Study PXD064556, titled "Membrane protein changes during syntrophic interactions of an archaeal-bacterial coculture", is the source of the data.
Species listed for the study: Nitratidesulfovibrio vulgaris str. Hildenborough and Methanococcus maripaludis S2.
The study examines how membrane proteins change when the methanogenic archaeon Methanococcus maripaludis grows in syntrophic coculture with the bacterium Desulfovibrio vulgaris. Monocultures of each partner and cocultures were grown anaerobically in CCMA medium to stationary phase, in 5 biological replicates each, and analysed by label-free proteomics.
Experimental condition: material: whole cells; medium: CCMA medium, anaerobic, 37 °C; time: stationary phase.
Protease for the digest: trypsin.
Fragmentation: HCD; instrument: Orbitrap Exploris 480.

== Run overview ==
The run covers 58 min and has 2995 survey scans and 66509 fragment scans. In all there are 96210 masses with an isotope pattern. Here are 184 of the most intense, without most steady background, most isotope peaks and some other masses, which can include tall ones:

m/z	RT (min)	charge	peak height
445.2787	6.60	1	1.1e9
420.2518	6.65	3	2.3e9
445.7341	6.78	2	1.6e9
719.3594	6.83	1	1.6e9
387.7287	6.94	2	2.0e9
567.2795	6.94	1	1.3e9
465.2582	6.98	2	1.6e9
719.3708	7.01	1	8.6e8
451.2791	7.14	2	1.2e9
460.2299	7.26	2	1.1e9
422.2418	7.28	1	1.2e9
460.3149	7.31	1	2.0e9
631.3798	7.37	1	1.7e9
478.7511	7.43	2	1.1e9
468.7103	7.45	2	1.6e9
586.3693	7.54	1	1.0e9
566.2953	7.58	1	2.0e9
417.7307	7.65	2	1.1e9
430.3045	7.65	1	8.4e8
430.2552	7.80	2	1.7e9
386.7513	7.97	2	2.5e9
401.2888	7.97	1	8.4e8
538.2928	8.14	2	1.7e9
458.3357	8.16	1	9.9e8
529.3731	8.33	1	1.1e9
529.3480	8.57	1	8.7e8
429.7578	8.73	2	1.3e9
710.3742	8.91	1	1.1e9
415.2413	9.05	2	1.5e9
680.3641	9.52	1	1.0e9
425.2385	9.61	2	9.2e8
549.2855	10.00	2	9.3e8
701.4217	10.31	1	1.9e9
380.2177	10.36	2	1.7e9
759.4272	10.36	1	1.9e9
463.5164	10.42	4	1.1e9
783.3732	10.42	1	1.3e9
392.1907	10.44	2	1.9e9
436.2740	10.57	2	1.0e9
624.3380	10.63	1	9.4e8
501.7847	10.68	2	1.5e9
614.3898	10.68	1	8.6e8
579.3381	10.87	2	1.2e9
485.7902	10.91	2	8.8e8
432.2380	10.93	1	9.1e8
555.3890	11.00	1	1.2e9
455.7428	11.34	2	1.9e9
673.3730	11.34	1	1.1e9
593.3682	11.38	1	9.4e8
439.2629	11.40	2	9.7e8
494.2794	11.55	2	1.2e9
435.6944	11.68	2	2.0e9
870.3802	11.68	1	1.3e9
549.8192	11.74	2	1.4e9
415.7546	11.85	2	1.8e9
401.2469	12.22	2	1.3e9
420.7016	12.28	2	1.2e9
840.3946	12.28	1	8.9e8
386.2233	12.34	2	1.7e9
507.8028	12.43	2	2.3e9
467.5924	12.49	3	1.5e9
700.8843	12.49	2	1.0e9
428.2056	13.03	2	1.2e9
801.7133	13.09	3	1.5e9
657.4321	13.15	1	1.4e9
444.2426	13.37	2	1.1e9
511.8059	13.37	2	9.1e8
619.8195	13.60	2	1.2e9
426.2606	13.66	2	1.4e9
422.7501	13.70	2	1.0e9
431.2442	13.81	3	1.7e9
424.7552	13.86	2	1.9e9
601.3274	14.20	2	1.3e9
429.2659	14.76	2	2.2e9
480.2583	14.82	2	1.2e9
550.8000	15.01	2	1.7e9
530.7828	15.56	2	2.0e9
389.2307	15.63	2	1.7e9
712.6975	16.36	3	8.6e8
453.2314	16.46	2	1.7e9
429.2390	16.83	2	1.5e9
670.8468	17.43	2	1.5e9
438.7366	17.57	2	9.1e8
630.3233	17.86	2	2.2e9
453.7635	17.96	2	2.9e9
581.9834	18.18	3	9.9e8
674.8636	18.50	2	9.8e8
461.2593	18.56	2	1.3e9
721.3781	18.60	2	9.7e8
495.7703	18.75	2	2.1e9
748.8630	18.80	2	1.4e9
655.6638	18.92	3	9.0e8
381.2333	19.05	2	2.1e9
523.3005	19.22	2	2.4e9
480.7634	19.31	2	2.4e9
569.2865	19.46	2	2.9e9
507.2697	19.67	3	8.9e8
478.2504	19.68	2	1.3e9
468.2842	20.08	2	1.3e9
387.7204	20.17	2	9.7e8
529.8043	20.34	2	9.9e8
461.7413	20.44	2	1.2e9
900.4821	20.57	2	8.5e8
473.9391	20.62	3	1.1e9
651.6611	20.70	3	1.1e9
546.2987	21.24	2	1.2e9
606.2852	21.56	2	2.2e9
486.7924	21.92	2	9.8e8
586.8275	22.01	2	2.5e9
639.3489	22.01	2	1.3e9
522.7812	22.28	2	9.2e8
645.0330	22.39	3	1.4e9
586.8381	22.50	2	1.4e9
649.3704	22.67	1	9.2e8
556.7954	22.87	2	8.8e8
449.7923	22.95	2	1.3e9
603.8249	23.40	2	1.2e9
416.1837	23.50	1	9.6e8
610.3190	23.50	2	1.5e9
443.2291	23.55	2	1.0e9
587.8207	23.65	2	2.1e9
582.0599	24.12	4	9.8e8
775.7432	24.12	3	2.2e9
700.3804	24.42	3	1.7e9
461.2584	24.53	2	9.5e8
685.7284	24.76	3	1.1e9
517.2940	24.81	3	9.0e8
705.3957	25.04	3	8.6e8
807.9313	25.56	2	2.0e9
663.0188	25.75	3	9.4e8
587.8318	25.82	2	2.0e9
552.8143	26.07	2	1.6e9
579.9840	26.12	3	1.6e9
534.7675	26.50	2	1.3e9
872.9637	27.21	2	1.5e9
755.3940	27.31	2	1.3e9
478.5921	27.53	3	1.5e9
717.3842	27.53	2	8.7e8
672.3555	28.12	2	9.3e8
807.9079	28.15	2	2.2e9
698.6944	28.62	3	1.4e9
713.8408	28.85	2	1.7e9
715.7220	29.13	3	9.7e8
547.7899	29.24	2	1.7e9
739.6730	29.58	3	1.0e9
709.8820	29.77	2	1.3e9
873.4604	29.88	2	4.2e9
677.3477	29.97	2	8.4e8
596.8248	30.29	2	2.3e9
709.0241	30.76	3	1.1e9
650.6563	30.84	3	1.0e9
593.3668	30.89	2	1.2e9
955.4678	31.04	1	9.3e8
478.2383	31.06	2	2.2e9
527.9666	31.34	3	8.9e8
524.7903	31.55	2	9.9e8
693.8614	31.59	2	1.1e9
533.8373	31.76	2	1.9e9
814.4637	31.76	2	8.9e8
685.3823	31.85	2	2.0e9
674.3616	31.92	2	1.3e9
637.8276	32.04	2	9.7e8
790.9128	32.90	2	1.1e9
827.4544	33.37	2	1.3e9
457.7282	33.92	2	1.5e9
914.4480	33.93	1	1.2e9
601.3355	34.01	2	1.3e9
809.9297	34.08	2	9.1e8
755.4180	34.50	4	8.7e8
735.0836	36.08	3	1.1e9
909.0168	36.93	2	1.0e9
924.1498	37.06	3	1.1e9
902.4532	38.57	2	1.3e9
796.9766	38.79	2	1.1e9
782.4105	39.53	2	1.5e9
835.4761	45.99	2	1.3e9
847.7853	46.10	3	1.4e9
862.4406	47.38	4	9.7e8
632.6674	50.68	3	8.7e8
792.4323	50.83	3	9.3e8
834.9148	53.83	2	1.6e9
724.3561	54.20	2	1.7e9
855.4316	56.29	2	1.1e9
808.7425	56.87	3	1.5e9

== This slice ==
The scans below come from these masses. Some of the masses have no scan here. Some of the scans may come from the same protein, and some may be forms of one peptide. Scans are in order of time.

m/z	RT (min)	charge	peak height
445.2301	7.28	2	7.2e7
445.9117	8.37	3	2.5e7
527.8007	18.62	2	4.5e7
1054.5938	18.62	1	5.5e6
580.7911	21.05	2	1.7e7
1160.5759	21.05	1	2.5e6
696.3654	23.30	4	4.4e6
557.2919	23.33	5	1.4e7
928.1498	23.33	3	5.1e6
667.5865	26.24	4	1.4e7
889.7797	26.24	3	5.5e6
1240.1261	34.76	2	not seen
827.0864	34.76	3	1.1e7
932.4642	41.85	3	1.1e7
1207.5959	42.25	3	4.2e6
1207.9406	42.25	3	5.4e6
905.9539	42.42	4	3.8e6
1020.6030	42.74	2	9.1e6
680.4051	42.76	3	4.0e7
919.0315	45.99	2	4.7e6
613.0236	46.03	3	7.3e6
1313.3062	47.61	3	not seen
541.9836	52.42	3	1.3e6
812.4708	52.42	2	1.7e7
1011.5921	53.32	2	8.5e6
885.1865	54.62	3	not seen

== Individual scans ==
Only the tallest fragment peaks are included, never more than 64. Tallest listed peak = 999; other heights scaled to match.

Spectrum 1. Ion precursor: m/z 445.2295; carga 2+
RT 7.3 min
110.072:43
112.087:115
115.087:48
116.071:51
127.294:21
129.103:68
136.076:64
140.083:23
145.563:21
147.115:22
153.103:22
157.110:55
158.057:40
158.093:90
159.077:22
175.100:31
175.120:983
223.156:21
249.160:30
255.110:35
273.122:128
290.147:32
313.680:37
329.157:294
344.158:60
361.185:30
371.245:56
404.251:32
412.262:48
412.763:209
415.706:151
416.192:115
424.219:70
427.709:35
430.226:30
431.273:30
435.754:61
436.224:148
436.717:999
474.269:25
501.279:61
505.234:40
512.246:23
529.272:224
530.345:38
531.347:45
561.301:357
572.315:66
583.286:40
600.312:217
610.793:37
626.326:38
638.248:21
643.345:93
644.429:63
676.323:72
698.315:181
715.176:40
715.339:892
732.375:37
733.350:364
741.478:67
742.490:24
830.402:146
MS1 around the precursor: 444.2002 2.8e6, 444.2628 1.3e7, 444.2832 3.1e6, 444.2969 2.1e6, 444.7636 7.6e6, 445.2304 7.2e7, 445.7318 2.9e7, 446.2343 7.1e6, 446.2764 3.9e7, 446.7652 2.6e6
Ion assignments: 436.717 -> p-NH3++ | 175.120 -> y1 | 715.339 -> b7 | 733.350 -> y7 | 561.301 -> y5 | 329.157 -> b3 | 529.272 -> b5 | 600.312 -> b6 | 698.315 -> b7-NH3 | 436.224 -> p-H2O++ | 273.122 -> y2-NH3 | 416.192 -> b4 | 112.087 -> Imm-R-NH3 | 158.093 -> y1-NH3 | 676.323 -> y6 | 572.315 -> a6 | 501.279 -> a5 | 344.158 -> y3-NH3 | 157.110 -> y1-H2O | 583.286 -> b6-NH3 | 290.147 -> y2 | 361.185 -> y3 | 474.269 -> y4 | 512.246 -> b5-NH3
Leading candidate: RGDSIADR
P(correct): 99%
Could also be: n/a

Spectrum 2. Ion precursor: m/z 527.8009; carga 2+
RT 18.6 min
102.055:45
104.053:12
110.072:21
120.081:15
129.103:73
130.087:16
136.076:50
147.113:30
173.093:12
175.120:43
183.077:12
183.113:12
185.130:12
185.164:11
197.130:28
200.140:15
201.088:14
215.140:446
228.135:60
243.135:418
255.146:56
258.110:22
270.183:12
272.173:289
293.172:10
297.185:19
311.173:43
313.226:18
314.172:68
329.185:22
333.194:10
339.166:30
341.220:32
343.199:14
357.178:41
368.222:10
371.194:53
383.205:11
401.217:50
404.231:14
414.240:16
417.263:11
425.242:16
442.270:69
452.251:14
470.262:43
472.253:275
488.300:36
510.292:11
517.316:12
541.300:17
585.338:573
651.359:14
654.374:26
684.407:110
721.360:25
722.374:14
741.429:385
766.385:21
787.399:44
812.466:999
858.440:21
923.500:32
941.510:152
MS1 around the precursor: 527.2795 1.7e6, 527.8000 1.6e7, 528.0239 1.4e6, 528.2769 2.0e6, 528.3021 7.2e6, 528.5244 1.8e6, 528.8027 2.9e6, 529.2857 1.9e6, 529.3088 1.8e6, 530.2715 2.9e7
Ion assignments: 812.466 -> y8 | 585.338 -> y5 | 215.140 -> a2 | 243.135 -> b2 | 741.429 -> y7 | 272.173 -> y2 | 472.253 -> y4 | 941.510 -> y9 | 684.407 -> y6 | 442.270 -> a5 | 314.172 -> b3 | 228.135 -> internal AGV | 255.146 -> y2-NH3 | 371.194 -> b4 | 401.217 -> y3 | 102.055 -> Imm-E | 175.120 -> y1 | 470.262 -> b5 | 357.178 -> internal EAGV | 923.500 -> y9-H2O | 341.220 -> internal AGVI | 258.110 -> internal EAG | 201.088 -> internal EA | 343.199 -> a4 | 452.251 -> b5-H2O | 185.130 -> internal IA | 173.093 -> internal EA-CO | 270.183 -> internal GVI | 183.077 -> internal EA-H2O | 383.205 -> y3-H2O | 293.172 -> y5++
Leading candidate: LEAGVIAEPR
P(correct): 99%
Could also be: n/a

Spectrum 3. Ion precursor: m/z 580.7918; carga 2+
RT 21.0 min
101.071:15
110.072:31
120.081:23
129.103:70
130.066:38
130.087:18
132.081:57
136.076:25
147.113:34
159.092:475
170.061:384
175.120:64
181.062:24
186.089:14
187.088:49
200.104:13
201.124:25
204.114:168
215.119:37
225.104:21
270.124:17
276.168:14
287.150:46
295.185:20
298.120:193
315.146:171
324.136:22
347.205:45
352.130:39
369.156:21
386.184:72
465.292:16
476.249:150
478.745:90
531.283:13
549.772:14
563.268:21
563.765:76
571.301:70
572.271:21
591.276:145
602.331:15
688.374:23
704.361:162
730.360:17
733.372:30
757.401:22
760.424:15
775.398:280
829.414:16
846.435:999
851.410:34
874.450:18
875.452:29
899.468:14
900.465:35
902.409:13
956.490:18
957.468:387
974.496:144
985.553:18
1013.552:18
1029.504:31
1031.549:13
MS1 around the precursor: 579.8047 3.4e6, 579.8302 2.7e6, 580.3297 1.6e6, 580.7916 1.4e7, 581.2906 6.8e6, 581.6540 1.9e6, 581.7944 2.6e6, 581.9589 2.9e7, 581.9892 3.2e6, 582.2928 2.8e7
Ion assignments: 846.435 -> y8 | 159.092 -> Imm-W | 957.468 -> y9-NH3 | 775.398 -> y7 | 298.120 -> b2-NH3 | 315.146 -> b2 | 704.361 -> y6 | 476.249 -> y4 | 591.276 -> y5 | 974.496 -> y9 | 478.745 -> y9-H2O++ | 386.184 -> b3 | 175.120 -> y1 | 287.150 -> a2 | 347.205 -> y3 | 369.156 -> b3-NH3 | 956.490 -> y9-H2O | 829.414 -> y8-NH3 | 101.071 -> Imm-Q | 276.168 -> y2 | 200.104 -> internal QA
Leading candidate: WQAALDEATR
P(correct): 99%
Could also be: n/a

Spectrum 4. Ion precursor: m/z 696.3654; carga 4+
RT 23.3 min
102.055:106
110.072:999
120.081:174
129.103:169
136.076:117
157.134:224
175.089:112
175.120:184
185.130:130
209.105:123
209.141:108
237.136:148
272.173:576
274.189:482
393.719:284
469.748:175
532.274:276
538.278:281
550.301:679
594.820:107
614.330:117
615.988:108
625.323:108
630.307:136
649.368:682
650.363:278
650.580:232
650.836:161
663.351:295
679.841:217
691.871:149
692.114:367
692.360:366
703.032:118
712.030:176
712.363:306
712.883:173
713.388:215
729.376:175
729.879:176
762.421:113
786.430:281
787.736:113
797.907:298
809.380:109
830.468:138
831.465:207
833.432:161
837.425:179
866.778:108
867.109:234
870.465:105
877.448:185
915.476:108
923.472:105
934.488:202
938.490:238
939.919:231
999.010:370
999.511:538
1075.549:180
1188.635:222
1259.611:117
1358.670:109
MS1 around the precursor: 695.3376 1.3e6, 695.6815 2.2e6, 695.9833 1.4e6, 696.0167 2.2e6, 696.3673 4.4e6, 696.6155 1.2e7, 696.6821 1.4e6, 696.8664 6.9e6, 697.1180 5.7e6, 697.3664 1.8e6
Ion assignments: 110.072 -> Imm-H | 649.368 -> y5 | 550.301 -> y4 | 999.511 -> b17++ 13C | 274.189 -> y2 | 999.010 -> b17++ | 692.114 -> p-NH3++++ | 692.360 -> p-NH3++++ 13C | 712.363 -> b18+++ 13C | 797.907 -> y13++ | 663.351 -> b11++ | 393.719 -> y6++ | 538.278 -> b9++ | 786.430 -> y6 | 532.274 -> y13+++ | 938.490 -> b8 | 867.109 -> y21+++ 13C | 157.134 -> a2 | 1188.635 -> b10 | 679.841 -> y11++ | 713.388 -> b12++ 13C | 934.488 -> b16++ | 175.120 -> y1 | 1075.549 -> b9 | 712.030 -> b18+++ | 729.879 -> y12++ 13C | 469.748 -> b8++ | 729.376 -> y12++ | 120.081 -> Imm-F | 712.883 -> b12++ | 237.136 -> internal HV | 630.307 -> y10++ | 185.130 -> b2 | 1259.611 -> y10 | 762.421 -> b13++ | 1358.670 -> y11 | 915.476 -> y7 | 866.778 -> y21+++ | 209.141 -> internal HV-CO | 594.820 -> b10++ | 102.055 -> Imm-E
Leading candidate: ALTHFRPDHIHVVTNEEHVFEVR
P(correct): 99%
Could also be: n/a

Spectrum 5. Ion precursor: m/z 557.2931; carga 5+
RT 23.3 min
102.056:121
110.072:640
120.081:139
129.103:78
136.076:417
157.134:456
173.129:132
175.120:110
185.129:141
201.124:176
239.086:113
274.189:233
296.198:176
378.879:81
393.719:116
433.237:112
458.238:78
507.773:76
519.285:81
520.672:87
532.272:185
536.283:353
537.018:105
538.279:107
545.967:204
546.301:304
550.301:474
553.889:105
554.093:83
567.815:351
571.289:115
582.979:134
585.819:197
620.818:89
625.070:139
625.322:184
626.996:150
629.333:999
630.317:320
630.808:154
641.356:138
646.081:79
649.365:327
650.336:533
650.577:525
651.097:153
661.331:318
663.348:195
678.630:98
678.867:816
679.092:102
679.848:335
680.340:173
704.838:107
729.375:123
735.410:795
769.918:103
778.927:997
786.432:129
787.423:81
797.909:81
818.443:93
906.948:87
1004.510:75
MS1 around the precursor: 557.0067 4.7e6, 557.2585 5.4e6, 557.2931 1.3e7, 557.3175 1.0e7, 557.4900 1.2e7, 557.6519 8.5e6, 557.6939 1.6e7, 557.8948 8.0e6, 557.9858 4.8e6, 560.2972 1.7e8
Same neutral mass as scan 4, at another charge and at about the same time. Shared peaks include that scan's y4, y5, y6, y6++, y11++, y12++, y13++ and y13+++.
Ion assignments: 110.072 -> Imm-H | 550.301 -> y4 | 157.134 -> a2 | 679.848 -> y11++ | 649.365 -> y5 | 274.189 -> y2 | 585.819 -> b10-H2O++ | 663.348 -> b11++ | 532.272 -> y13+++ | 185.129 -> b2 | 120.081 -> Imm-F | 786.432 -> y6 | 729.375 -> y12++ | 102.056 -> Imm-E | 393.719 -> y6++ | 175.120 -> y1 | 538.279 -> b9++ | 553.889 -> p-NH3^5 | 554.093 -> p-NH3^5 13C | 797.909 -> y13++ | 458.238 -> y7++
Leading candidate: ALTHFRPDHIHVVTNEEHVFEVR
P(correct): 99%
Could also be: n/a

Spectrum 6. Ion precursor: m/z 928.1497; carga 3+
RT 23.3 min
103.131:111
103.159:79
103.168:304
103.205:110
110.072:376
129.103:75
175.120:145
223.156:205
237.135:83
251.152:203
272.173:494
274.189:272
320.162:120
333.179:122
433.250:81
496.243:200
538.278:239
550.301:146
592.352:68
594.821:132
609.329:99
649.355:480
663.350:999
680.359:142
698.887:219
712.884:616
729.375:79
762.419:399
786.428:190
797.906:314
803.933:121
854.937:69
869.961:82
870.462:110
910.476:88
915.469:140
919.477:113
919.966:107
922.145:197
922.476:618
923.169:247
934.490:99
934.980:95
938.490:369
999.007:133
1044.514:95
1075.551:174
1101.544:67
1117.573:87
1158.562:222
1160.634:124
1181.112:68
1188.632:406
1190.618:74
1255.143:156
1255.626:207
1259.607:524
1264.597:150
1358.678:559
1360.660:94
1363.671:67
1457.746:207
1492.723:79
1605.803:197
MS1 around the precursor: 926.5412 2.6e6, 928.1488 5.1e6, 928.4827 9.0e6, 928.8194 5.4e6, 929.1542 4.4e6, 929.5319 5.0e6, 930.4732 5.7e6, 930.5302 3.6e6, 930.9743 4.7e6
Same neutral mass as scan 5, in a different charge state and at about the same time. Shared peaks include that scan's b9++, b11++, y1, y2, y4, y6, y12++ and y13++.
Ion assignments: 663.350 -> b11++ | 922.476 -> p-NH3+++ | 712.884 -> b12++ | 1358.678 -> y11 | 1259.607 -> y10 | 1188.632 -> b10 | 762.419 -> b13++ | 110.072 -> Imm-H | 938.490 -> b8 | 797.906 -> y13++ | 274.189 -> y2 | 538.278 -> b9++ | 1158.562 -> y9 | 1457.746 -> y12 | 223.156 -> internal HI-CO | 251.152 -> internal HI | 922.145 -> p-H2O+++ | 786.428 -> y6 | 1075.551 -> b9 | 550.301 -> y4 | 175.120 -> y1 | 915.469 -> y7 | 999.007 -> b17++ | 594.821 -> b10++ | 1160.634 -> a10 | 803.933 -> b14-H2O++ | 870.462 -> b15++ 13C | 934.490 -> b16++ | 1044.514 -> y8 | 237.135 -> internal HV | 869.961 -> b15++ | 729.375 -> y12++
Leading candidate: ALTHFRPDHIHVVTNEEHVFEVR
P(correct): 99%
Could also be: n/a

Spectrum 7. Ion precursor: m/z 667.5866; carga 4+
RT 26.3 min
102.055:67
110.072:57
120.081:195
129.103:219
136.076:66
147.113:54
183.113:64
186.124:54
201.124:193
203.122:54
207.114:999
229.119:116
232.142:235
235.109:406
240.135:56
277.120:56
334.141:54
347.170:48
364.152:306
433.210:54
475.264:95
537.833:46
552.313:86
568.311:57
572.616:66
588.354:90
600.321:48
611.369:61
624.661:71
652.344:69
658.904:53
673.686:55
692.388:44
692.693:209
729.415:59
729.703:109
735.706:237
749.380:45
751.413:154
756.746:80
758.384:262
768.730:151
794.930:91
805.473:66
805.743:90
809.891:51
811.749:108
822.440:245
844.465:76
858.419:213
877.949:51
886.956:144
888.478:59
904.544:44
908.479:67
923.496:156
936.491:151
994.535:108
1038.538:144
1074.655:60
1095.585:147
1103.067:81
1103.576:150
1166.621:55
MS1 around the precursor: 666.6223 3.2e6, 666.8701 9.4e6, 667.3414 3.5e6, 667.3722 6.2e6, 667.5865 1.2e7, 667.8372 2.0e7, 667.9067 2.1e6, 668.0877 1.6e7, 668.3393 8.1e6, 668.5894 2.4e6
Ion assignments: 207.114 -> a2 | 235.109 -> b2 | 364.152 -> b3 | 758.384 -> y14++ | 735.706 -> y20+++ | 232.142 -> y2 | 692.693 -> y19+++ | 120.081 -> Imm-F | 201.124 -> internal EV-CO | 923.496 -> y8 | 751.413 -> y6 | 768.730 -> y21+++ | 936.491 -> y17++ | 1095.585 -> y10 | 886.956 -> y16++ | 1038.538 -> y19++ | 229.119 -> internal EV | 811.749 -> y22+++ | 994.535 -> y9 | 475.264 -> y4 | 588.354 -> y5 | 624.661 -> y17+++ | 652.344 -> y12++ | 102.055 -> Imm-E | 136.076 -> Imm-Y | 110.072 -> Imm-H | 277.120 -> internal FE | 1166.621 -> y11 | 673.686 -> y18+++ | 433.210 -> internal VEGF | 334.141 -> internal EGF | 877.949 -> y16-H2O++ | 347.170 -> y3 | 749.380 -> y14-H2O++
Leading candidate: SFEVEGFVEKPDHATATAYLKDGR
P(correct): 99%
Could also be: n/a

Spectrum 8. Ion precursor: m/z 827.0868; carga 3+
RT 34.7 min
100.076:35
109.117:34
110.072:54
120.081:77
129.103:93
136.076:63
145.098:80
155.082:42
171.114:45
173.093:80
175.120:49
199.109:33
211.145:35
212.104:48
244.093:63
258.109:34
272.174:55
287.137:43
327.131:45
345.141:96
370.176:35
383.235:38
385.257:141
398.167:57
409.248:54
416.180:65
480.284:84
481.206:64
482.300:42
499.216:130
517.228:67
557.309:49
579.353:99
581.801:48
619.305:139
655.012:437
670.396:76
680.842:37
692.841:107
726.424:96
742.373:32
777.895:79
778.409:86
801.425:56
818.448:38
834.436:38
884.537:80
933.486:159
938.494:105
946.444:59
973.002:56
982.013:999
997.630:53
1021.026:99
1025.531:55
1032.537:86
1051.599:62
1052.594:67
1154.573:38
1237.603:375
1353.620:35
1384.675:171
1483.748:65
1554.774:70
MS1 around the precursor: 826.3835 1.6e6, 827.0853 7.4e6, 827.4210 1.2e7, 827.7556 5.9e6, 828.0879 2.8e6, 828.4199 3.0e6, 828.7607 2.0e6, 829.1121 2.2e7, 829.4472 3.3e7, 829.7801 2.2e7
Ion assignments: 982.013 -> y18++ | 1237.603 -> y11 | 1384.675 -> y12 | 933.486 -> y17++ | 385.257 -> y3 | 619.305 -> y11++ | 499.216 -> b6-H2O | 692.841 -> y12++ | 938.494 -> y8 | 579.353 -> internal PPTIAV | 345.141 -> internal TGGE | 1032.537 -> y19++ | 480.284 -> internal PPTIA | 145.098 -> a2 | 173.093 -> b2 | 777.895 -> y14++ | 120.081 -> Imm-F | 670.396 -> y6 | 1554.774 -> y14 | 517.228 -> b6 | 1483.748 -> y13 | 416.180 -> b5 | 244.093 -> internal GGE | 398.167 -> b5-H2O | 973.002 -> y18-H2O++ | 801.425 -> y7 | 272.174 -> y2 | 110.072 -> Imm-H | 409.248 -> internal PPTI | 175.120 -> y1 | 557.309 -> y5 | 212.104 -> b3-H2O | 171.114 -> internal AV | 287.137 -> b4 | 155.082 -> b2-H2O | 482.300 -> internal PTIAV | 834.436 -> y15++ | 211.145 -> internal IP | 199.109 -> internal TP | 742.373 -> y13++
Leading candidate: ATGGETPPTIAVFPSDHMLGDIPR
P(correct): 99%
Could also be: n/a

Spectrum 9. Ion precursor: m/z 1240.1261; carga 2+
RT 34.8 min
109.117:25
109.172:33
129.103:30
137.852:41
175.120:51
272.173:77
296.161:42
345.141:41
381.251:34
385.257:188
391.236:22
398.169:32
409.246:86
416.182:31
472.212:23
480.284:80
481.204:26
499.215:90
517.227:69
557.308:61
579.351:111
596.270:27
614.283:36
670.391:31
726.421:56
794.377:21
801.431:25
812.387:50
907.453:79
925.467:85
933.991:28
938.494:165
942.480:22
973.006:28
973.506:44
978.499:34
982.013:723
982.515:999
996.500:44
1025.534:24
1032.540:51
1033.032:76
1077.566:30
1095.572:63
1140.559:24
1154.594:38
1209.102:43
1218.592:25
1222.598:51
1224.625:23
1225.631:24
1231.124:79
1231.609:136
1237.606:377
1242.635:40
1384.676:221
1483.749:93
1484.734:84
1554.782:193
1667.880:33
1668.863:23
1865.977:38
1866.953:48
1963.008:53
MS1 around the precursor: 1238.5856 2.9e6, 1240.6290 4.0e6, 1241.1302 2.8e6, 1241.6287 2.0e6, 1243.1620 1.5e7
The same neutral mass as scan 8, in a different charge state and at about the same time. Shared peaks include scan 8's y7, y8, y11, y12, y13, y14, y18++ and y19++.
Ion assignments: 982.515 -> y18++ 13C | 982.013 -> y18++ | 1237.606 -> y11 | 1384.676 -> y12 | 1554.782 -> y14 | 385.257 -> y3 | 938.494 -> y8 | 1231.609 -> p-NH3++ | 579.351 -> internal PPTIAV | 1483.749 -> y13 | 499.215 -> b6-H2O | 409.246 -> internal PPTI | 925.467 -> b10 | 480.284 -> internal PPTIA | 907.453 -> b10-H2O | 1231.124 -> p-H2O++ | 272.173 -> y2 | 517.227 -> b6 | 1095.572 -> b12 | 557.308 -> y5 | 1963.008 -> y18 | 1032.540 -> y19++ | 175.120 -> y1 | 812.387 -> b9 | 973.506 -> y18-NH3++ | 996.500 -> b11 | 296.161 -> internal TPP | 345.141 -> internal TGGE | 1242.635 -> b13 | 1865.977 -> y17 | 614.283 -> b7 | 978.499 -> b11-H2O | 1667.880 -> y15 | 398.169 -> b5-H2O | 416.182 -> b5 | 670.391 -> y6 | 1077.566 -> b12-H2O | 973.006 -> y18-H2O++ | 596.270 -> b7-H2O | 801.431 -> y7 | 1225.631 -> b13-H2O 13C | 1140.559 -> y10 | 1224.625 -> b13-H2O | 794.377 -> b9-H2O
Leading candidate: ATGGETPPTIAVFPSDHMLGDIPR
P(correct): 99%
Could also be: n/a

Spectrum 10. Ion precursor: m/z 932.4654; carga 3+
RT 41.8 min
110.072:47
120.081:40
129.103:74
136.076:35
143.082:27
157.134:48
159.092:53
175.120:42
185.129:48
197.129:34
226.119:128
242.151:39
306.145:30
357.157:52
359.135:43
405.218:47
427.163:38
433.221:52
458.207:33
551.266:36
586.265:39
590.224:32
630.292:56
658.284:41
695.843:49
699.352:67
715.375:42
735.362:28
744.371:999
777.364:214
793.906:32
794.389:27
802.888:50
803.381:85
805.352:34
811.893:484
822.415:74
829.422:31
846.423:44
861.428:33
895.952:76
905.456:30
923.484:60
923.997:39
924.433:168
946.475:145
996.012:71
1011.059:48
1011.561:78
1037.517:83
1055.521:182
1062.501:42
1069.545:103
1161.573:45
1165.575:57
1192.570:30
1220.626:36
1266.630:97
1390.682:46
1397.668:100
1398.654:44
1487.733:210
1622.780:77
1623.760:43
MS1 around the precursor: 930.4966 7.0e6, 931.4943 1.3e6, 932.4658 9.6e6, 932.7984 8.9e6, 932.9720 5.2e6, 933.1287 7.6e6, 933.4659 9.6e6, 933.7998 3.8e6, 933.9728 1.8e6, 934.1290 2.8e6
Ion assignments: 744.371 -> y13++ | 777.364 -> a7 | 1487.733 -> y13 | 1055.521 -> y9 | 946.475 -> y17++ | 1069.545 -> y19++ | 1037.517 -> y9-H2O | 895.952 -> y16++ | 822.415 -> y15++ | 996.012 -> y18++ | 630.292 -> a6 | 159.092 -> Imm-W | 433.221 -> internal PPTH | 695.843 -> y12++ | 157.134 -> a2 | 185.129 -> b2 | 110.072 -> Imm-H | 1390.682 -> y12 | 359.135 -> internal DGW | 175.120 -> y1 | 658.284 -> b6 | 120.081 -> Imm-F | 136.076 -> Imm-Y | 197.129 -> internal VP | 805.352 -> b7 | 793.906 -> y14++ | 829.422 -> y7 | 1192.570 -> y10 | 306.145 -> internal TFG | 735.362 -> y13-H2O++
Leading candidate: LADDGWFVTFGVPPTHPETGYGYIR
P(correct): 90%
Could also be: n/a

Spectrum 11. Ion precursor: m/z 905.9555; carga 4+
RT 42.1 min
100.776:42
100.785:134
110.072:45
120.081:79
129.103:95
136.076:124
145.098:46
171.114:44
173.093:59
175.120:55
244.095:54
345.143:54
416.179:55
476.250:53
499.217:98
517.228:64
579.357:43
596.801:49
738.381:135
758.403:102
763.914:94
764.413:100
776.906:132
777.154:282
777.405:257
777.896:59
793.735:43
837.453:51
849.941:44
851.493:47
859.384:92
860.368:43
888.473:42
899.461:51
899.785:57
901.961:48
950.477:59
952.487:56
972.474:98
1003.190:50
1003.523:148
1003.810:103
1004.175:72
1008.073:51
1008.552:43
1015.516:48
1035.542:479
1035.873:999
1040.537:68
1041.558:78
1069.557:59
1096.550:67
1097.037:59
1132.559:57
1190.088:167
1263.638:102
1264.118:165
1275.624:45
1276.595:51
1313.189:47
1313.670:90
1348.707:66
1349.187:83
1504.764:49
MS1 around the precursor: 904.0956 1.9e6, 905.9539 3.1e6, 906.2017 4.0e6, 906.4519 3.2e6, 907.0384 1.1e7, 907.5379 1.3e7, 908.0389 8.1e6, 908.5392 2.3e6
Compared with scan 8, the neutral mass is about 1141.55 Da heavier. Shared peaks include scan 8's b2, b5, b6 and y1. Moved by the same mass, divided by the ion's charge: scan 8's y11++ to 1190.088 (y21++ here), y12++ to 1263.638 (y22++ here).
Ion assignments: 1035.873 -> y28+++ 13C | 1035.542 -> y28+++ | 1190.088 -> y21++ | 1003.523 -> y27+++ 13C | 1263.638 -> y22++ | 764.413 -> y13++ 13C | 499.217 -> b6-H2O | 763.914 -> y13++ | 120.081 -> Imm-F | 1040.537 -> y18++ | 517.228 -> b6 | 173.093 -> b2 | 1132.559 -> y20-H2O++ | 416.179 -> b5 | 175.120 -> y1 | 345.143 -> internal TGGE | 244.095 -> internal GGE | 476.250 -> y4 | 899.461 -> y24+++ | 1003.190 -> y27+++ | 145.098 -> a2 | 110.072 -> Imm-H | 849.941 -> y15++ | 793.735 -> y21+++ | 579.357 -> internal PPTIAV
Leading candidate: ATGGETPPTIAVFPSDHMLGDIPRWQAALDEATR
P(correct): 90%
Could also be: n/a

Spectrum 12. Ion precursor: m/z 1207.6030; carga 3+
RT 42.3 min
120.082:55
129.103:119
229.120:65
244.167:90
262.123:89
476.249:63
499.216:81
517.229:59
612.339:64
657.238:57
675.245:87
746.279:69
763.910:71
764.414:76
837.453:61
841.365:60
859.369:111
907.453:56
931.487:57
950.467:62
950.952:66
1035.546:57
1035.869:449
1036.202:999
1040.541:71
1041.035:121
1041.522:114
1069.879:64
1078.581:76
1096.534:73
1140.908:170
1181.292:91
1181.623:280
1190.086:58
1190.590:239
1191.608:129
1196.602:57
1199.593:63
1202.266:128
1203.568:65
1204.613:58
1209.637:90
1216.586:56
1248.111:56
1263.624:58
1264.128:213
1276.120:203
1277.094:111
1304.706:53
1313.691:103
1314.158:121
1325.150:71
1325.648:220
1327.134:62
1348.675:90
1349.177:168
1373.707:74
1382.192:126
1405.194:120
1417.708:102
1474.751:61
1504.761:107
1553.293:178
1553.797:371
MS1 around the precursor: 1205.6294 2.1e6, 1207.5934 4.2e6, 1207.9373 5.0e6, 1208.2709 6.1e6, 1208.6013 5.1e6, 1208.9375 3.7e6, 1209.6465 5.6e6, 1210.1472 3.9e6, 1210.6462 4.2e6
The same neutral mass as scan 11, at another charge and at about the same time. Shared peaks include that scan's b6, y4, y13++, y18++, y21++ and y22++.
Ion assignments: 1349.177 -> y24++ 13C | 1041.035 -> y18++ 13C | 1348.675 -> y24++ | 499.216 -> b6-H2O | 764.414 -> y13++ 13C | 1040.541 -> y18++ | 763.910 -> y13++ | 476.249 -> y4 | 517.229 -> b6 | 1190.086 -> y21++ | 1263.624 -> y22++ | 907.453 -> b10-H2O | 120.082 -> Imm-F
Leading candidate: ATGGETPPTIAVFPSDHMLGDIPRWQAALDEATR
P(correct): 60%
Could also be: n/a

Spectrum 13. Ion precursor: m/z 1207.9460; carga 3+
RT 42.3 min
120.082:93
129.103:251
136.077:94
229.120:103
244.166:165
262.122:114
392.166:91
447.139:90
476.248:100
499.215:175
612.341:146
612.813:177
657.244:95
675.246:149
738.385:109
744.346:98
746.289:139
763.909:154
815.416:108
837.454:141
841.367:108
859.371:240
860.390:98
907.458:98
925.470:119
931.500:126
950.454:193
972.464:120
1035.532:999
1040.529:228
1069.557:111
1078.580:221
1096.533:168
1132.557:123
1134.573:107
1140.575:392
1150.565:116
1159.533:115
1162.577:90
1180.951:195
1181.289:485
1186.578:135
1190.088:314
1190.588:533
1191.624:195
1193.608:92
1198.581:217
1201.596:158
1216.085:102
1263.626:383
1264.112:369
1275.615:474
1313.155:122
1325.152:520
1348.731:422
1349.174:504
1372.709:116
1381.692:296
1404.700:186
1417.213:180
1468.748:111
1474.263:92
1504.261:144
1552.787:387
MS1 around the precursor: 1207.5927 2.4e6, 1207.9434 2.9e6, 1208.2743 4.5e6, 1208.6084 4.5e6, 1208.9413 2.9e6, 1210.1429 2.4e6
Ion assignments: 1190.588 -> y21++ 13C | 1552.787 -> y28++ | 1263.626 -> y22++ | 1190.088 -> y21++ | 1040.529 -> y18++ | 499.215 -> b6-H2O | 1201.596 -> p-H2O+++ | 763.909 -> y13++ | 1504.261 -> y27++ | 1132.557 -> y20-H2O++ | 1313.155 -> y23++ | 925.470 -> b10 | 476.248 -> y4 | 907.458 -> b10-H2O | 120.082 -> Imm-F
Leading candidate: ATGGETPPTIAVFPSDHMLGDIPRWQAALDEATR via the M+1 peak
P(correct): 90%
Could also be: n/a

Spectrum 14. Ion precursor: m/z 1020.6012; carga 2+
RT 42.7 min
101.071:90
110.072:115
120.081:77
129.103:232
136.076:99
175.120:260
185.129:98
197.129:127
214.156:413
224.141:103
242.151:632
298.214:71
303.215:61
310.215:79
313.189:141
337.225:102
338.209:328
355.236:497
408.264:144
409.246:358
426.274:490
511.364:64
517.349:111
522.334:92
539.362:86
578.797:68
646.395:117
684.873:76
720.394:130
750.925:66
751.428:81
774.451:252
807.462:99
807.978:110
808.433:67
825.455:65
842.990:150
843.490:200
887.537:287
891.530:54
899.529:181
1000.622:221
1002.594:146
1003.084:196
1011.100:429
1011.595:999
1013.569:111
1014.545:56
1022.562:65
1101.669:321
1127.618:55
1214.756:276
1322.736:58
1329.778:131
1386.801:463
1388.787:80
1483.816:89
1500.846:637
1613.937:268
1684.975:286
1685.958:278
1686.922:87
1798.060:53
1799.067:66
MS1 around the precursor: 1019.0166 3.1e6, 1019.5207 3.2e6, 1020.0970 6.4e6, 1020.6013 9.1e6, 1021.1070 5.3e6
Ion assignments: 1011.595 -> p-NH3++ | 1500.846 -> y13 | 242.151 -> b2 | 355.236 -> b3 | 426.274 -> b4 | 1386.801 -> y12 | 1011.100 -> p-H2O++ | 214.156 -> a2 | 409.246 -> b4-NH3 | 338.209 -> b3-NH3 | 1101.669 -> y9 | 887.537 -> y7 | 1684.975 -> y15 | 1214.756 -> y10 | 1613.937 -> y14 | 175.120 -> y1 | 774.451 -> y6 | 1000.622 -> y8 | 843.490 -> y15++ 13C | 899.529 -> y16++ | 842.990 -> y15++ | 408.264 -> b4-H2O | 1329.778 -> y11 | 646.395 -> y5 | 517.349 -> y4 | 224.141 -> b2-H2O | 337.225 -> b3-H2O | 807.462 -> y14++ | 185.129 -> internal IA | 522.334 -> b5-NH3 | 101.071 -> a1 | 1483.816 -> y13-NH3 | 539.362 -> b5 | 751.428 -> y13++ 13C | 298.214 -> internal LIA | 808.433 -> b8-NH3 | 750.925 -> y13++ | 1799.067 -> y16 13C | 825.455 -> b8 | 1022.562 -> b10-NH3 | 511.364 -> a5 | 303.215 -> y2 | 1798.060 -> y16
Leading candidate: QLIALNGDLTLLQETLKR via the M+1 peak
P(correct): 99%
Could also be: n/a

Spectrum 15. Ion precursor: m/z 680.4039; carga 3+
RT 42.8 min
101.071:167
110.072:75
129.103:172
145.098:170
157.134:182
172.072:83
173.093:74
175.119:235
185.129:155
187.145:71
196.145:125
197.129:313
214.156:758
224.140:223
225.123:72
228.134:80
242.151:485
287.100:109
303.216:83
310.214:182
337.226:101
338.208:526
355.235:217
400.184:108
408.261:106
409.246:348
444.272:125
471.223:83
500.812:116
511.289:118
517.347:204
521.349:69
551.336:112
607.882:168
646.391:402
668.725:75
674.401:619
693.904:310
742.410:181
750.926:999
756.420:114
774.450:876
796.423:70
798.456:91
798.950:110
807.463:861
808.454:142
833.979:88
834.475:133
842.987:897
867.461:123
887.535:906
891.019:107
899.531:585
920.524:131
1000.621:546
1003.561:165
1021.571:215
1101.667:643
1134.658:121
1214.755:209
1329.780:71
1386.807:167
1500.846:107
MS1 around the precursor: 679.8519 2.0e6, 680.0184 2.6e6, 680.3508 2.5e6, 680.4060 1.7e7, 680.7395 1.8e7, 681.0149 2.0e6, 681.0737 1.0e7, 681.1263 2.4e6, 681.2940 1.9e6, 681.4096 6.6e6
Ion assignments: 750.926 -> y13++ | 887.535 -> y7 | 842.987 -> y15++ | 774.450 -> y6 | 807.463 -> y14++ | 214.156 -> a2 | 1101.667 -> y9 | 674.401 -> p-H2O+++ | 899.531 -> y16++ | 1000.621 -> y8 | 338.208 -> b3-NH3 | 242.151 -> b2 | 646.391 -> y5 | 409.246 -> b4-NH3 | 693.904 -> y12++ | 175.119 -> y1 | 224.140 -> b2-H2O | 355.235 -> b3 | 1021.571 -> b10-H2O | 1214.755 -> y10 | 517.347 -> y4 | 157.134 -> internal IA-CO | 742.410 -> y13-NH3++ | 607.882 -> y10++ | 1386.807 -> y12 | 101.071 -> a1 | 185.129 -> internal IA | 834.475 -> y15-NH3++ | 920.524 -> b9-H2O | 444.272 -> y7++ | 1134.658 -> b11-H2O | 500.812 -> y8++ | 551.336 -> y9++ | 798.950 -> y14-NH3++ | 287.100 -> internal NGD | 400.184 -> internal LNGD | 891.019 -> y16-NH3++ | 1500.846 -> y13 | 408.261 -> b4-H2O | 337.226 -> b3-H2O | 798.456 -> y14-H2O++ | 833.979 -> y15-H2O++ | 172.072 -> internal NG | 303.216 -> y2 | 228.134 -> internal LN | 225.123 -> b2-NH3 | 1329.780 -> y11 | 521.349 -> b5-H2O
Leading candidate: QLIALNGDLTLLQETLKR
P(correct): 99%
Could also be: n/a

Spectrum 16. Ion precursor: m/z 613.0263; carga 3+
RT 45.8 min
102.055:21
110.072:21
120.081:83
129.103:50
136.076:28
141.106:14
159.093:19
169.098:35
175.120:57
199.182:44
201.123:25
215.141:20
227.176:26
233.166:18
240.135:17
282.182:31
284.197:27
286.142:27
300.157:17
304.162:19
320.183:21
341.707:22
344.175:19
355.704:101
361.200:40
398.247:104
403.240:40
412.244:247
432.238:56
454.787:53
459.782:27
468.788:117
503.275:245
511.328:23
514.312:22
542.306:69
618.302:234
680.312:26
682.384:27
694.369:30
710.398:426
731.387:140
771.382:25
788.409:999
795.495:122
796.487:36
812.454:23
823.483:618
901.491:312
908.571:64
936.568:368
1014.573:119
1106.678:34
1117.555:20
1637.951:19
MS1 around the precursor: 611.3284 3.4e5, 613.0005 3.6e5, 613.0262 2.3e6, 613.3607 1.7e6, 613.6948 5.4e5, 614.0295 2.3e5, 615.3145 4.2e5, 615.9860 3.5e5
Ion assignments: 788.409 -> y7 | 823.483 -> b8 | 710.398 -> b7 | 936.568 -> b9 | 901.491 -> y8 | 412.244 -> b8++ | 503.275 -> y4 | 618.302 -> y5 | 731.387 -> y6 | 1014.573 -> y9 | 468.788 -> b9++ | 355.704 -> b7++ | 542.306 -> b5 | 908.571 -> a9 | 175.120 -> y1 | 432.238 -> y3 | 199.182 -> internal IL-CO | 361.200 -> y2 | 403.240 -> b8-H2O++ | 169.098 -> internal PA | 1106.678 -> b11 | 282.182 -> internal LPA | 284.197 -> internal LLG | 286.142 -> internal GLD | 459.782 -> b9-H2O++ | 227.176 -> internal IL | 771.382 -> y7-NH3 | 514.312 -> a5 | 320.183 -> b6++ | 215.141 -> internal TL | 344.175 -> y2-NH3 | 159.093 -> Imm-W | 300.157 -> internal LDA
Leading candidate: GRNTLPAILLGLDAAWR
P(correct): 99%
Could also be: n/a

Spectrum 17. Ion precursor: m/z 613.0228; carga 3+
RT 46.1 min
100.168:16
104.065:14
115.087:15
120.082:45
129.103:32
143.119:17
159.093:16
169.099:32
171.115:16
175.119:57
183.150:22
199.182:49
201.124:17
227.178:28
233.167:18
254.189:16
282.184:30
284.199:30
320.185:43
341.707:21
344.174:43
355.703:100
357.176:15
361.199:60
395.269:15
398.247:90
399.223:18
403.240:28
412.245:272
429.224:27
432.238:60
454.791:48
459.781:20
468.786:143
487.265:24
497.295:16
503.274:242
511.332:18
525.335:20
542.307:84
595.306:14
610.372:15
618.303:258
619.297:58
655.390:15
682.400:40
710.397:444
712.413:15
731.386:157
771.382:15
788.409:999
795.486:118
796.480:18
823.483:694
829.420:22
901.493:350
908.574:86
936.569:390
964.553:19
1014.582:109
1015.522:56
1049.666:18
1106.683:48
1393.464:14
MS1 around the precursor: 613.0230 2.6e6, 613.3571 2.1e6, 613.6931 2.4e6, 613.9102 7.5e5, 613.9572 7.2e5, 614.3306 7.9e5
Same precursor as scan 16 and at about the same time. Recurring here: scan 16's y2, y3, y4, y5, y6, y7, y8 and y9.
Ion assignments: 788.409 -> y7 | 823.483 -> b8 | 710.397 -> b7 | 936.569 -> b9 | 901.493 -> y8 | 412.245 -> b8++ | 618.303 -> y5 | 503.274 -> y4 | 731.386 -> y6 | 468.786 -> b9++ | 795.486 -> a8 | 1014.582 -> y9 | 355.703 -> b7++ | 908.574 -> a9 | 542.307 -> b5 | 361.199 -> y2 | 432.238 -> y3 | 175.119 -> y1 | 199.182 -> internal IL-CO | 1106.683 -> b11 | 344.174 -> y2-NH3 | 320.185 -> b6++ | 682.400 -> a7 | 169.099 -> internal PA | 284.199 -> internal LLG | 282.184 -> internal LPA | 227.178 -> internal IL | 403.240 -> b8-H2O++ | 429.224 -> b4 | 525.335 -> b10++ | 459.781 -> b9-H2O++ | 399.223 -> internal LGLD | 143.119 -> internal LG-CO | 159.093 -> Imm-W | 171.115 -> internal LG | 771.382 -> y7-NH3 | 395.269 -> internal LPAI | 357.176 -> internal GLDA
Leading candidate: GRNTLPAILLGLDAAWR
P(correct): 99%
Could also be: n/a

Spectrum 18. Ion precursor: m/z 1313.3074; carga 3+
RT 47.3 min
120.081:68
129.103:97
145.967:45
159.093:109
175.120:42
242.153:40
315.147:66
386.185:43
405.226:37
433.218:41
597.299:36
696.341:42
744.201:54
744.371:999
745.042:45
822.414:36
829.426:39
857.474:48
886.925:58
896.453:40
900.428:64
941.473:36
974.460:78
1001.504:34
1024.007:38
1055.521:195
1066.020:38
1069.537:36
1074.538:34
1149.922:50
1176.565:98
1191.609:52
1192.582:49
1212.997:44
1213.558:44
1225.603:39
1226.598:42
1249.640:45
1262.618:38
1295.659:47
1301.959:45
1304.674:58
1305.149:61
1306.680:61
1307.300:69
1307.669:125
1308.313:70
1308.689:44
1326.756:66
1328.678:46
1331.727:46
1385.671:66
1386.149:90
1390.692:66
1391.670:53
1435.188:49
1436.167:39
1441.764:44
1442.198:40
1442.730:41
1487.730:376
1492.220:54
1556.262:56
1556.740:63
Ion assignments: 744.371 -> y13++ | 1487.730 -> y13 | 1055.521 -> y9 | 159.093 -> Imm-W | 1307.300 -> p-NH3+++ | 120.081 -> Imm-F | 315.147 -> b2 | 1390.692 -> y12 | 900.428 -> b16++ | 1556.740 -> b14 | 1192.582 -> y10 | 1308.689 -> b12-H2O | 386.185 -> b3 | 175.120 -> y1 | 1225.603 -> b22++ | 829.426 -> y7 | 822.414 -> y15++ | 1069.537 -> y19++
Leading candidate: WQAALDEATRLADDGWFVTFGVPPTHPETGYGYIR via the M+1 peak
P(correct): 90%
Could also be: n/a

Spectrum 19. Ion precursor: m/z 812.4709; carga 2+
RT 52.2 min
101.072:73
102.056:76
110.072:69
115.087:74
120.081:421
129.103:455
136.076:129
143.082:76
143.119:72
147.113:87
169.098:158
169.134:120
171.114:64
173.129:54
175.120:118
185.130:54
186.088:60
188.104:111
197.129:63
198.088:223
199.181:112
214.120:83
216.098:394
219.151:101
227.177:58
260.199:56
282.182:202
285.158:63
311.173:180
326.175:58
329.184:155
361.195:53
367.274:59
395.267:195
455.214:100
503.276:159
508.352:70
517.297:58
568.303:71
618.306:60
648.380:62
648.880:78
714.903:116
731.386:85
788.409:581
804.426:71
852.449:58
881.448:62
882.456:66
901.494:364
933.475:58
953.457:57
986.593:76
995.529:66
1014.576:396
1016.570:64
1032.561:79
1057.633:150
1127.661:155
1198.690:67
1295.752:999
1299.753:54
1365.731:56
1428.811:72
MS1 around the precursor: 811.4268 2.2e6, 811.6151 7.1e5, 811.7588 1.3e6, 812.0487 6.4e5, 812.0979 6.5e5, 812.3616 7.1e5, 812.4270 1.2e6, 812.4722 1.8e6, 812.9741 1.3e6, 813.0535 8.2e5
Against scan 17, the neutral mass is about 213.12 Da lighter. Shared peaks include scan 17's y1, y2, y4, y5, y6, y7, y8 and y9. Moved by the same mass: that scan's b4 to 216.098 (b2 here), b5 to 329.184 (b3 here).
Ion assignments: 1295.752 -> y12 | 788.409 -> y7 | 1014.576 -> y9 | 216.098 -> b2 | 901.494 -> y8 | 198.088 -> b2-H2O | 282.182 -> internal LPA | 395.267 -> internal LPAI | 311.173 -> b3-H2O | 503.276 -> y4 | 169.098 -> internal PA | 1127.661 -> y10 | 329.184 -> b3 | 175.120 -> y1 | 199.181 -> internal IL-CO | 188.104 -> a2 | 731.386 -> y6 | 648.880 -> y12++ 13C | 143.082 -> internal AA | 115.087 -> internal AA-CO | 143.119 -> internal LG-CO | 508.352 -> internal PAILL | 1198.690 -> y11 | 171.114 -> internal LG | 648.380 -> y12++ | 618.306 -> y5 | 227.177 -> internal IL | 185.130 -> internal AI | 361.195 -> y2
Leading candidate: NTLPAILLGLDAAWR
P(correct): 99%
Could also be: n/a

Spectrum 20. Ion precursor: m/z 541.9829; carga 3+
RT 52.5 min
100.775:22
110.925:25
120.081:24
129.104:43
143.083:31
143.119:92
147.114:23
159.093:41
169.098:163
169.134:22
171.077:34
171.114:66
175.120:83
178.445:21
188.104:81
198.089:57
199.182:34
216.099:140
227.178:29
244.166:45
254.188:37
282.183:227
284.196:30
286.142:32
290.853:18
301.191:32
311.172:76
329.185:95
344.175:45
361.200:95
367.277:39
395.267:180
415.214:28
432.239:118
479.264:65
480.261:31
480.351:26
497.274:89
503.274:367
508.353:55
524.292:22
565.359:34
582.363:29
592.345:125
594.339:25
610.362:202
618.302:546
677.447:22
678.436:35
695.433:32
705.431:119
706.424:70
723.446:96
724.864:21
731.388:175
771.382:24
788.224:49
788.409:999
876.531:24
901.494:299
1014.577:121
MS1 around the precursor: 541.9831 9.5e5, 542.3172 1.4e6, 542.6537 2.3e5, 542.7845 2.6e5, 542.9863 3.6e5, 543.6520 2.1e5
The same neutral mass as scan 19, at another charge and at about the same time. Recurring here: that scan's y1, y2, y4, y5, y6, y7, y8 and y9.
Ion assignments: 788.409 -> y7 | 618.302 -> y5 | 503.274 -> y4 | 901.494 -> y8 | 282.183 -> internal LPA | 610.362 -> b6 | 395.267 -> internal LPAI | 731.388 -> y6 | 169.098 -> internal PA | 216.099 -> b2 | 592.345 -> b6-H2O | 1014.577 -> y9 | 705.431 -> b7-H2O | 432.239 -> y3 | 723.446 -> b7 | 361.200 -> y2 | 329.185 -> b3 | 143.119 -> internal LG-CO | 497.274 -> b5 | 175.120 -> y1 | 188.104 -> a2 | 311.172 -> b3-H2O | 706.424 -> b7-NH3 | 171.114 -> internal LG | 479.264 -> b5-H2O | 198.089 -> b2-H2O | 508.353 -> internal PAILL | 344.175 -> y2-NH3 | 159.093 -> Imm-W | 199.182 -> internal IL-CO | 286.142 -> internal GLD | 301.191 -> a3 | 143.083 -> internal AA | 284.196 -> internal LLG | 227.178 -> internal IL | 582.363 -> a6 | 415.214 -> y3-NH3 | 771.382 -> y7-NH3 | 876.531 -> b9-NH3
Leading candidate: NTLPAILLGLDAAWR
P(correct): 99%
Could also be: n/a

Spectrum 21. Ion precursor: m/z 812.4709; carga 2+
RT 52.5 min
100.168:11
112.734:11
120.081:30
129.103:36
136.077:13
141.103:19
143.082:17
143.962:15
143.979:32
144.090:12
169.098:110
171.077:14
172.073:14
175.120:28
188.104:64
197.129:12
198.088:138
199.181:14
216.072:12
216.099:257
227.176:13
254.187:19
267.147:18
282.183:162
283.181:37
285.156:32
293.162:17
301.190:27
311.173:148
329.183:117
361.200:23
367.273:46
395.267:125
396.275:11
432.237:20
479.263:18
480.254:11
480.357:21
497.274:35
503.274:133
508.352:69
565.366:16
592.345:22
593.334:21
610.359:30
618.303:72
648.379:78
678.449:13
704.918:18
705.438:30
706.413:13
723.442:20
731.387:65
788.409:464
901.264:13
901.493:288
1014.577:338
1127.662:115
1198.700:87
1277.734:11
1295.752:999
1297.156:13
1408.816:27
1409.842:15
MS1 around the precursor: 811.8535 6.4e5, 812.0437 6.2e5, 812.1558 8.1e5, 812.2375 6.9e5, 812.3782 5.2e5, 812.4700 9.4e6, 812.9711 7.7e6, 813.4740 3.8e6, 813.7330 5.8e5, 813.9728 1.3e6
The same precursor as scan 19 and at about the same time. Recurring here: scan 19's y6, y7, y8, y9, y10, y11, y12 and y12++.
Ion assignments: 1295.752 -> y12 | 788.409 -> y7 | 1014.577 -> y9 | 901.493 -> y8 | 216.099 -> b2 | 282.183 -> internal LPA | 311.173 -> b3-H2O | 198.088 -> b2-H2O | 503.274 -> y4 | 395.267 -> internal LPAI | 329.183 -> b3 | 1127.662 -> y10 | 169.098 -> internal PA | 1198.700 -> y11 | 648.379 -> y12++ | 618.303 -> y5 | 508.352 -> internal PAILL | 731.387 -> y6 | 188.104 -> a2 | 497.274 -> b5 | 705.438 -> b7-H2O | 610.359 -> b6 | 175.120 -> y1 | 301.190 -> a3 | 361.200 -> y2 | 592.345 -> b6-H2O | 593.334 -> b6-NH3 | 432.237 -> y3 | 723.442 -> b7 | 141.103 -> internal PA-CO | 479.263 -> b5-H2O | 704.918 -> y13++ | 143.082 -> internal AA | 199.181 -> internal IL-CO | 227.176 -> internal IL | 706.413 -> b7-NH3 | 1277.734 -> y12-H2O
Leading candidate: NTLPAILLGLDAAWR
P(correct): 99%
Could also be: n/a

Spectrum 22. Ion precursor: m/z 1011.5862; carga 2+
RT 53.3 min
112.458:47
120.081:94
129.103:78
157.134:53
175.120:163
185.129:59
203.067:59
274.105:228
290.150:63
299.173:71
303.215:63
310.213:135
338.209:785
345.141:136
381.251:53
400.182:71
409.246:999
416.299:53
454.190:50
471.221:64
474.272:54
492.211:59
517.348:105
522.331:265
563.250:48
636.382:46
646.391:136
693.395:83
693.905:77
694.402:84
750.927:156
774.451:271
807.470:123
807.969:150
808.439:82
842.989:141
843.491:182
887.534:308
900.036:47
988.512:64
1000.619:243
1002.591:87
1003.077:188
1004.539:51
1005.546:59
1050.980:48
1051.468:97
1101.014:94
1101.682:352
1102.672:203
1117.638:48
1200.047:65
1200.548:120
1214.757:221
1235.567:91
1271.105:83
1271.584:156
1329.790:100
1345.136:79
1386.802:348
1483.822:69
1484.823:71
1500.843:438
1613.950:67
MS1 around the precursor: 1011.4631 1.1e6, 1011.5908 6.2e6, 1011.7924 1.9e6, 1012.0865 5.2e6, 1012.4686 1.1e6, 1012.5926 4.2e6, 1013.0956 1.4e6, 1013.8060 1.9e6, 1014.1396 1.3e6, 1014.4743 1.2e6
Compared with scan 15, the neutral mass is about 17.03 Da lighter. The peaks in common include scan 15's y10, y11, y12, y12++, y13, y13++, y14++ and y15++. Shifted by that mass: scan 15's b3 to 338.209.
Ion assignments: 409.246 -> b4 | 338.209 -> b3 | 1500.843 -> y13 | 1386.802 -> y12 | 887.534 -> y7 | 774.451 -> y6 | 522.331 -> b5 | 1000.619 -> y8 | 1214.757 -> y10 | 1003.077 -> p-NH3++ | 843.491 -> y15++ 13C | 175.120 -> y1 | 750.927 -> y13++ | 807.969 -> y14++ 13C | 842.989 -> y15++ | 646.391 -> y5 | 310.213 -> a3 | 807.470 -> y14++ | 517.348 -> y4 | 1329.790 -> y11 | 1002.591 -> p-H2O++ | 694.402 -> y12++ 13C | 693.395 -> b7 | 693.905 -> y12++ | 1484.823 -> y13-NH3 13C | 400.182 -> internal LNGD | 299.173 -> internal ALN | 1483.822 -> y13-NH3 | 303.215 -> y2 | 1005.546 -> b10-H2O 13C | 185.129 -> internal IA | 381.251 -> a4 | 416.299 -> y3 | 157.134 -> internal IA-CO | 1004.539 -> b10-H2O | 1117.638 -> b11-H2O
Leading candidate: (pyro)-QLIALNGDLTLLQETLKR
P(correct): 99%
Could also be: n/a

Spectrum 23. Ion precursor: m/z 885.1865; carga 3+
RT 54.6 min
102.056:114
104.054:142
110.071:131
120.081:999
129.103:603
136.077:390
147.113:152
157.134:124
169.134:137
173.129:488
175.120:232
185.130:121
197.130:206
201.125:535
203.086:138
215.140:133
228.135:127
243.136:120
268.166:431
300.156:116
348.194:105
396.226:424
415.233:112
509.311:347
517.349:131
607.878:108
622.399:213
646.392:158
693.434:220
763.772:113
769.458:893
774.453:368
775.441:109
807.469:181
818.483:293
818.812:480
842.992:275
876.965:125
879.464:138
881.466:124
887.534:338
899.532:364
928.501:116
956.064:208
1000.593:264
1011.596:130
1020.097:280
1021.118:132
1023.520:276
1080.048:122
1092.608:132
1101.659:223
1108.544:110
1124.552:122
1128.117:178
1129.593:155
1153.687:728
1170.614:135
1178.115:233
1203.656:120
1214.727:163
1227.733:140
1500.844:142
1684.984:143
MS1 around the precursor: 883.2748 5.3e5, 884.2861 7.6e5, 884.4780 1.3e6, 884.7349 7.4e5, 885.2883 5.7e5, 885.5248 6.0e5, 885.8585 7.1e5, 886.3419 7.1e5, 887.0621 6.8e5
Compared with scan 15, the neutral mass is about 614.35 Da heavier. Shared peaks include that scan's y6, y7, y9, y10++, y13, y14++, y15++ and y16++.
Ion assignments: 120.081 -> Imm-F | 769.458 -> y20+++ | 1153.687 -> b10 | 201.125 -> b2 | 173.129 -> a2 | 818.812 -> y21+++ 13C | 268.166 -> internal PK(ac) | 396.226 -> internal PK(ac)Q | 774.453 -> y6 | 899.532 -> y16++ | 509.311 -> internal PK(ac)QL | 887.534 -> y7 | 818.483 -> y21+++ | 1020.097 -> y18++ | 842.992 -> y15++ | 175.120 -> y1 | 1101.659 -> y9 | 693.434 -> internal PK(ac)QLIA | 622.399 -> internal PK(ac)QLI | 956.064 -> y17++ | 197.130 -> internal LT-H2O | 807.469 -> y14++ | 646.392 -> y5 | 1684.984 -> y15 | 1500.844 -> y13 | 215.140 -> internal LT | 517.349 -> y4 | 1011.596 -> y18-NH3++ | 228.135 -> internal LN | 157.134 -> internal IA-CO | 185.130 -> internal IA | 102.056 -> Imm-E | 415.233 -> internal FPK(ac) | 607.878 -> y10++ | 348.194 -> b3
Leading candidate: SLFPK(ac)QLIALNGDLTLLQETLKR
P(correct): 99%
Could also be: n/a

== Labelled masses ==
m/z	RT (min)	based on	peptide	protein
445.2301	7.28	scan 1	RGDSIADR	mannose-1-phosphate guanylyltransferase (Q72E81)
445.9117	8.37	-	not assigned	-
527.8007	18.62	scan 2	LEAGVIAEPR	mannose-1-phosphate guanylyltransferase (Q72E81)
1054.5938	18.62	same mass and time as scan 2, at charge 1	LEAGVIAEPR	mannose-1-phosphate guanylyltransferase (Q72E81)
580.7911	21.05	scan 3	WQAALDEATR	mannose-1-phosphate guanylyltransferase (Q72E81)
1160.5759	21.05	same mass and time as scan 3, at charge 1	WQAALDEATR	mannose-1-phosphate guanylyltransferase (Q72E81)
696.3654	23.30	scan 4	ALTHFRPDHIHVVTNEEHVFEVR	mannose-1-phosphate guanylyltransferase (Q72E81)
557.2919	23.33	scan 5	ALTHFRPDHIHVVTNEEHVFEVR	mannose-1-phosphate guanylyltransferase (Q72E81)
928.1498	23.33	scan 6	ALTHFRPDHIHVVTNEEHVFEVR	mannose-1-phosphate guanylyltransferase (Q72E81)
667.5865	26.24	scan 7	SFEVEGFVEKPDHATATAYLKDGR	mannose-1-phosphate guanylyltransferase (Q72E81)
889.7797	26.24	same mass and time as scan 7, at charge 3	SFEVEGFVEKPDHATATAYLKDGR	mannose-1-phosphate guanylyltransferase (Q72E81)
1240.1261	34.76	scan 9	ATGGETPPTIAVFPSDHMLGDIPR	mannose-1-phosphate guanylyltransferase (Q72E81)
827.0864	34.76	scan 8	ATGGETPPTIAVFPSDHMLGDIPR	mannose-1-phosphate guanylyltransferase (Q72E81)
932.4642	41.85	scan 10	LADDGWFVTFGVPPTHPETGYGYIR	mannose-1-phosphate guanylyltransferase (Q72E81)
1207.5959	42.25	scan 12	ATGGETPPTIAVFPSDHMLGDIPRWQAALDEATR (uncertain)	mannose-1-phosphate guanylyltransferase (Q72E81), if the peptide is right
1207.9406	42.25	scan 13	ATGGETPPTIAVFPSDHMLGDIPRWQAALDEATR via the M+1 peak	mannose-1-phosphate guanylyltransferase (Q72E81)
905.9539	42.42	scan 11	ATGGETPPTIAVFPSDHMLGDIPRWQAALDEATR	mannose-1-phosphate guanylyltransferase (Q72E81)
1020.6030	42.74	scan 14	QLIALNGDLTLLQETLKR via the M+1 peak	mannose-1-phosphate guanylyltransferase (Q72E81)
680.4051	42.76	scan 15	QLIALNGDLTLLQETLKR	mannose-1-phosphate guanylyltransferase (Q72E81)
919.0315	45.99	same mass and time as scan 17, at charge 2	GRNTLPAILLGLDAAWR	mannose-1-phosphate guanylyltransferase (Q72E81)
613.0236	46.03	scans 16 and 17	GRNTLPAILLGLDAAWR	mannose-1-phosphate guanylyltransferase (Q72E81)
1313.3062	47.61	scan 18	WQAALDEATRLADDGWFVTFGVPPTHPETGYGYIR via the M+1 peak	mannose-1-phosphate guanylyltransferase (Q72E81)
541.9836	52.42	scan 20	NTLPAILLGLDAAWR	mannose-1-phosphate guanylyltransferase (Q72E81)
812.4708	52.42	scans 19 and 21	NTLPAILLGLDAAWR	mannose-1-phosphate guanylyltransferase (Q72E81)
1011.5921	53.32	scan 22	(pyro)-QLIALNGDLTLLQETLKR	mannose-1-phosphate guanylyltransferase (Q72E81)
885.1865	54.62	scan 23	SLFPK(ac)QLIALNGDLTLLQETLKR	mannose-1-phosphate guanylyltransferase (Q72E81)

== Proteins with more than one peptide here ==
- Scans 1, 2, 3, 4, 5, 6, 7, 8, 9, 10, 11, 13, 14, 15, 16, 17, 18, 19, 20, 21, 22 and 23: 13 peptides of mannose-1-phosphate guanylyltransferase (DVU_0697, Q72E81, Nitratidesulfovibrio vulgaris). These scans cover residues 27-72 and 82-199 of its 472 residues. Scan 12 may belong here too.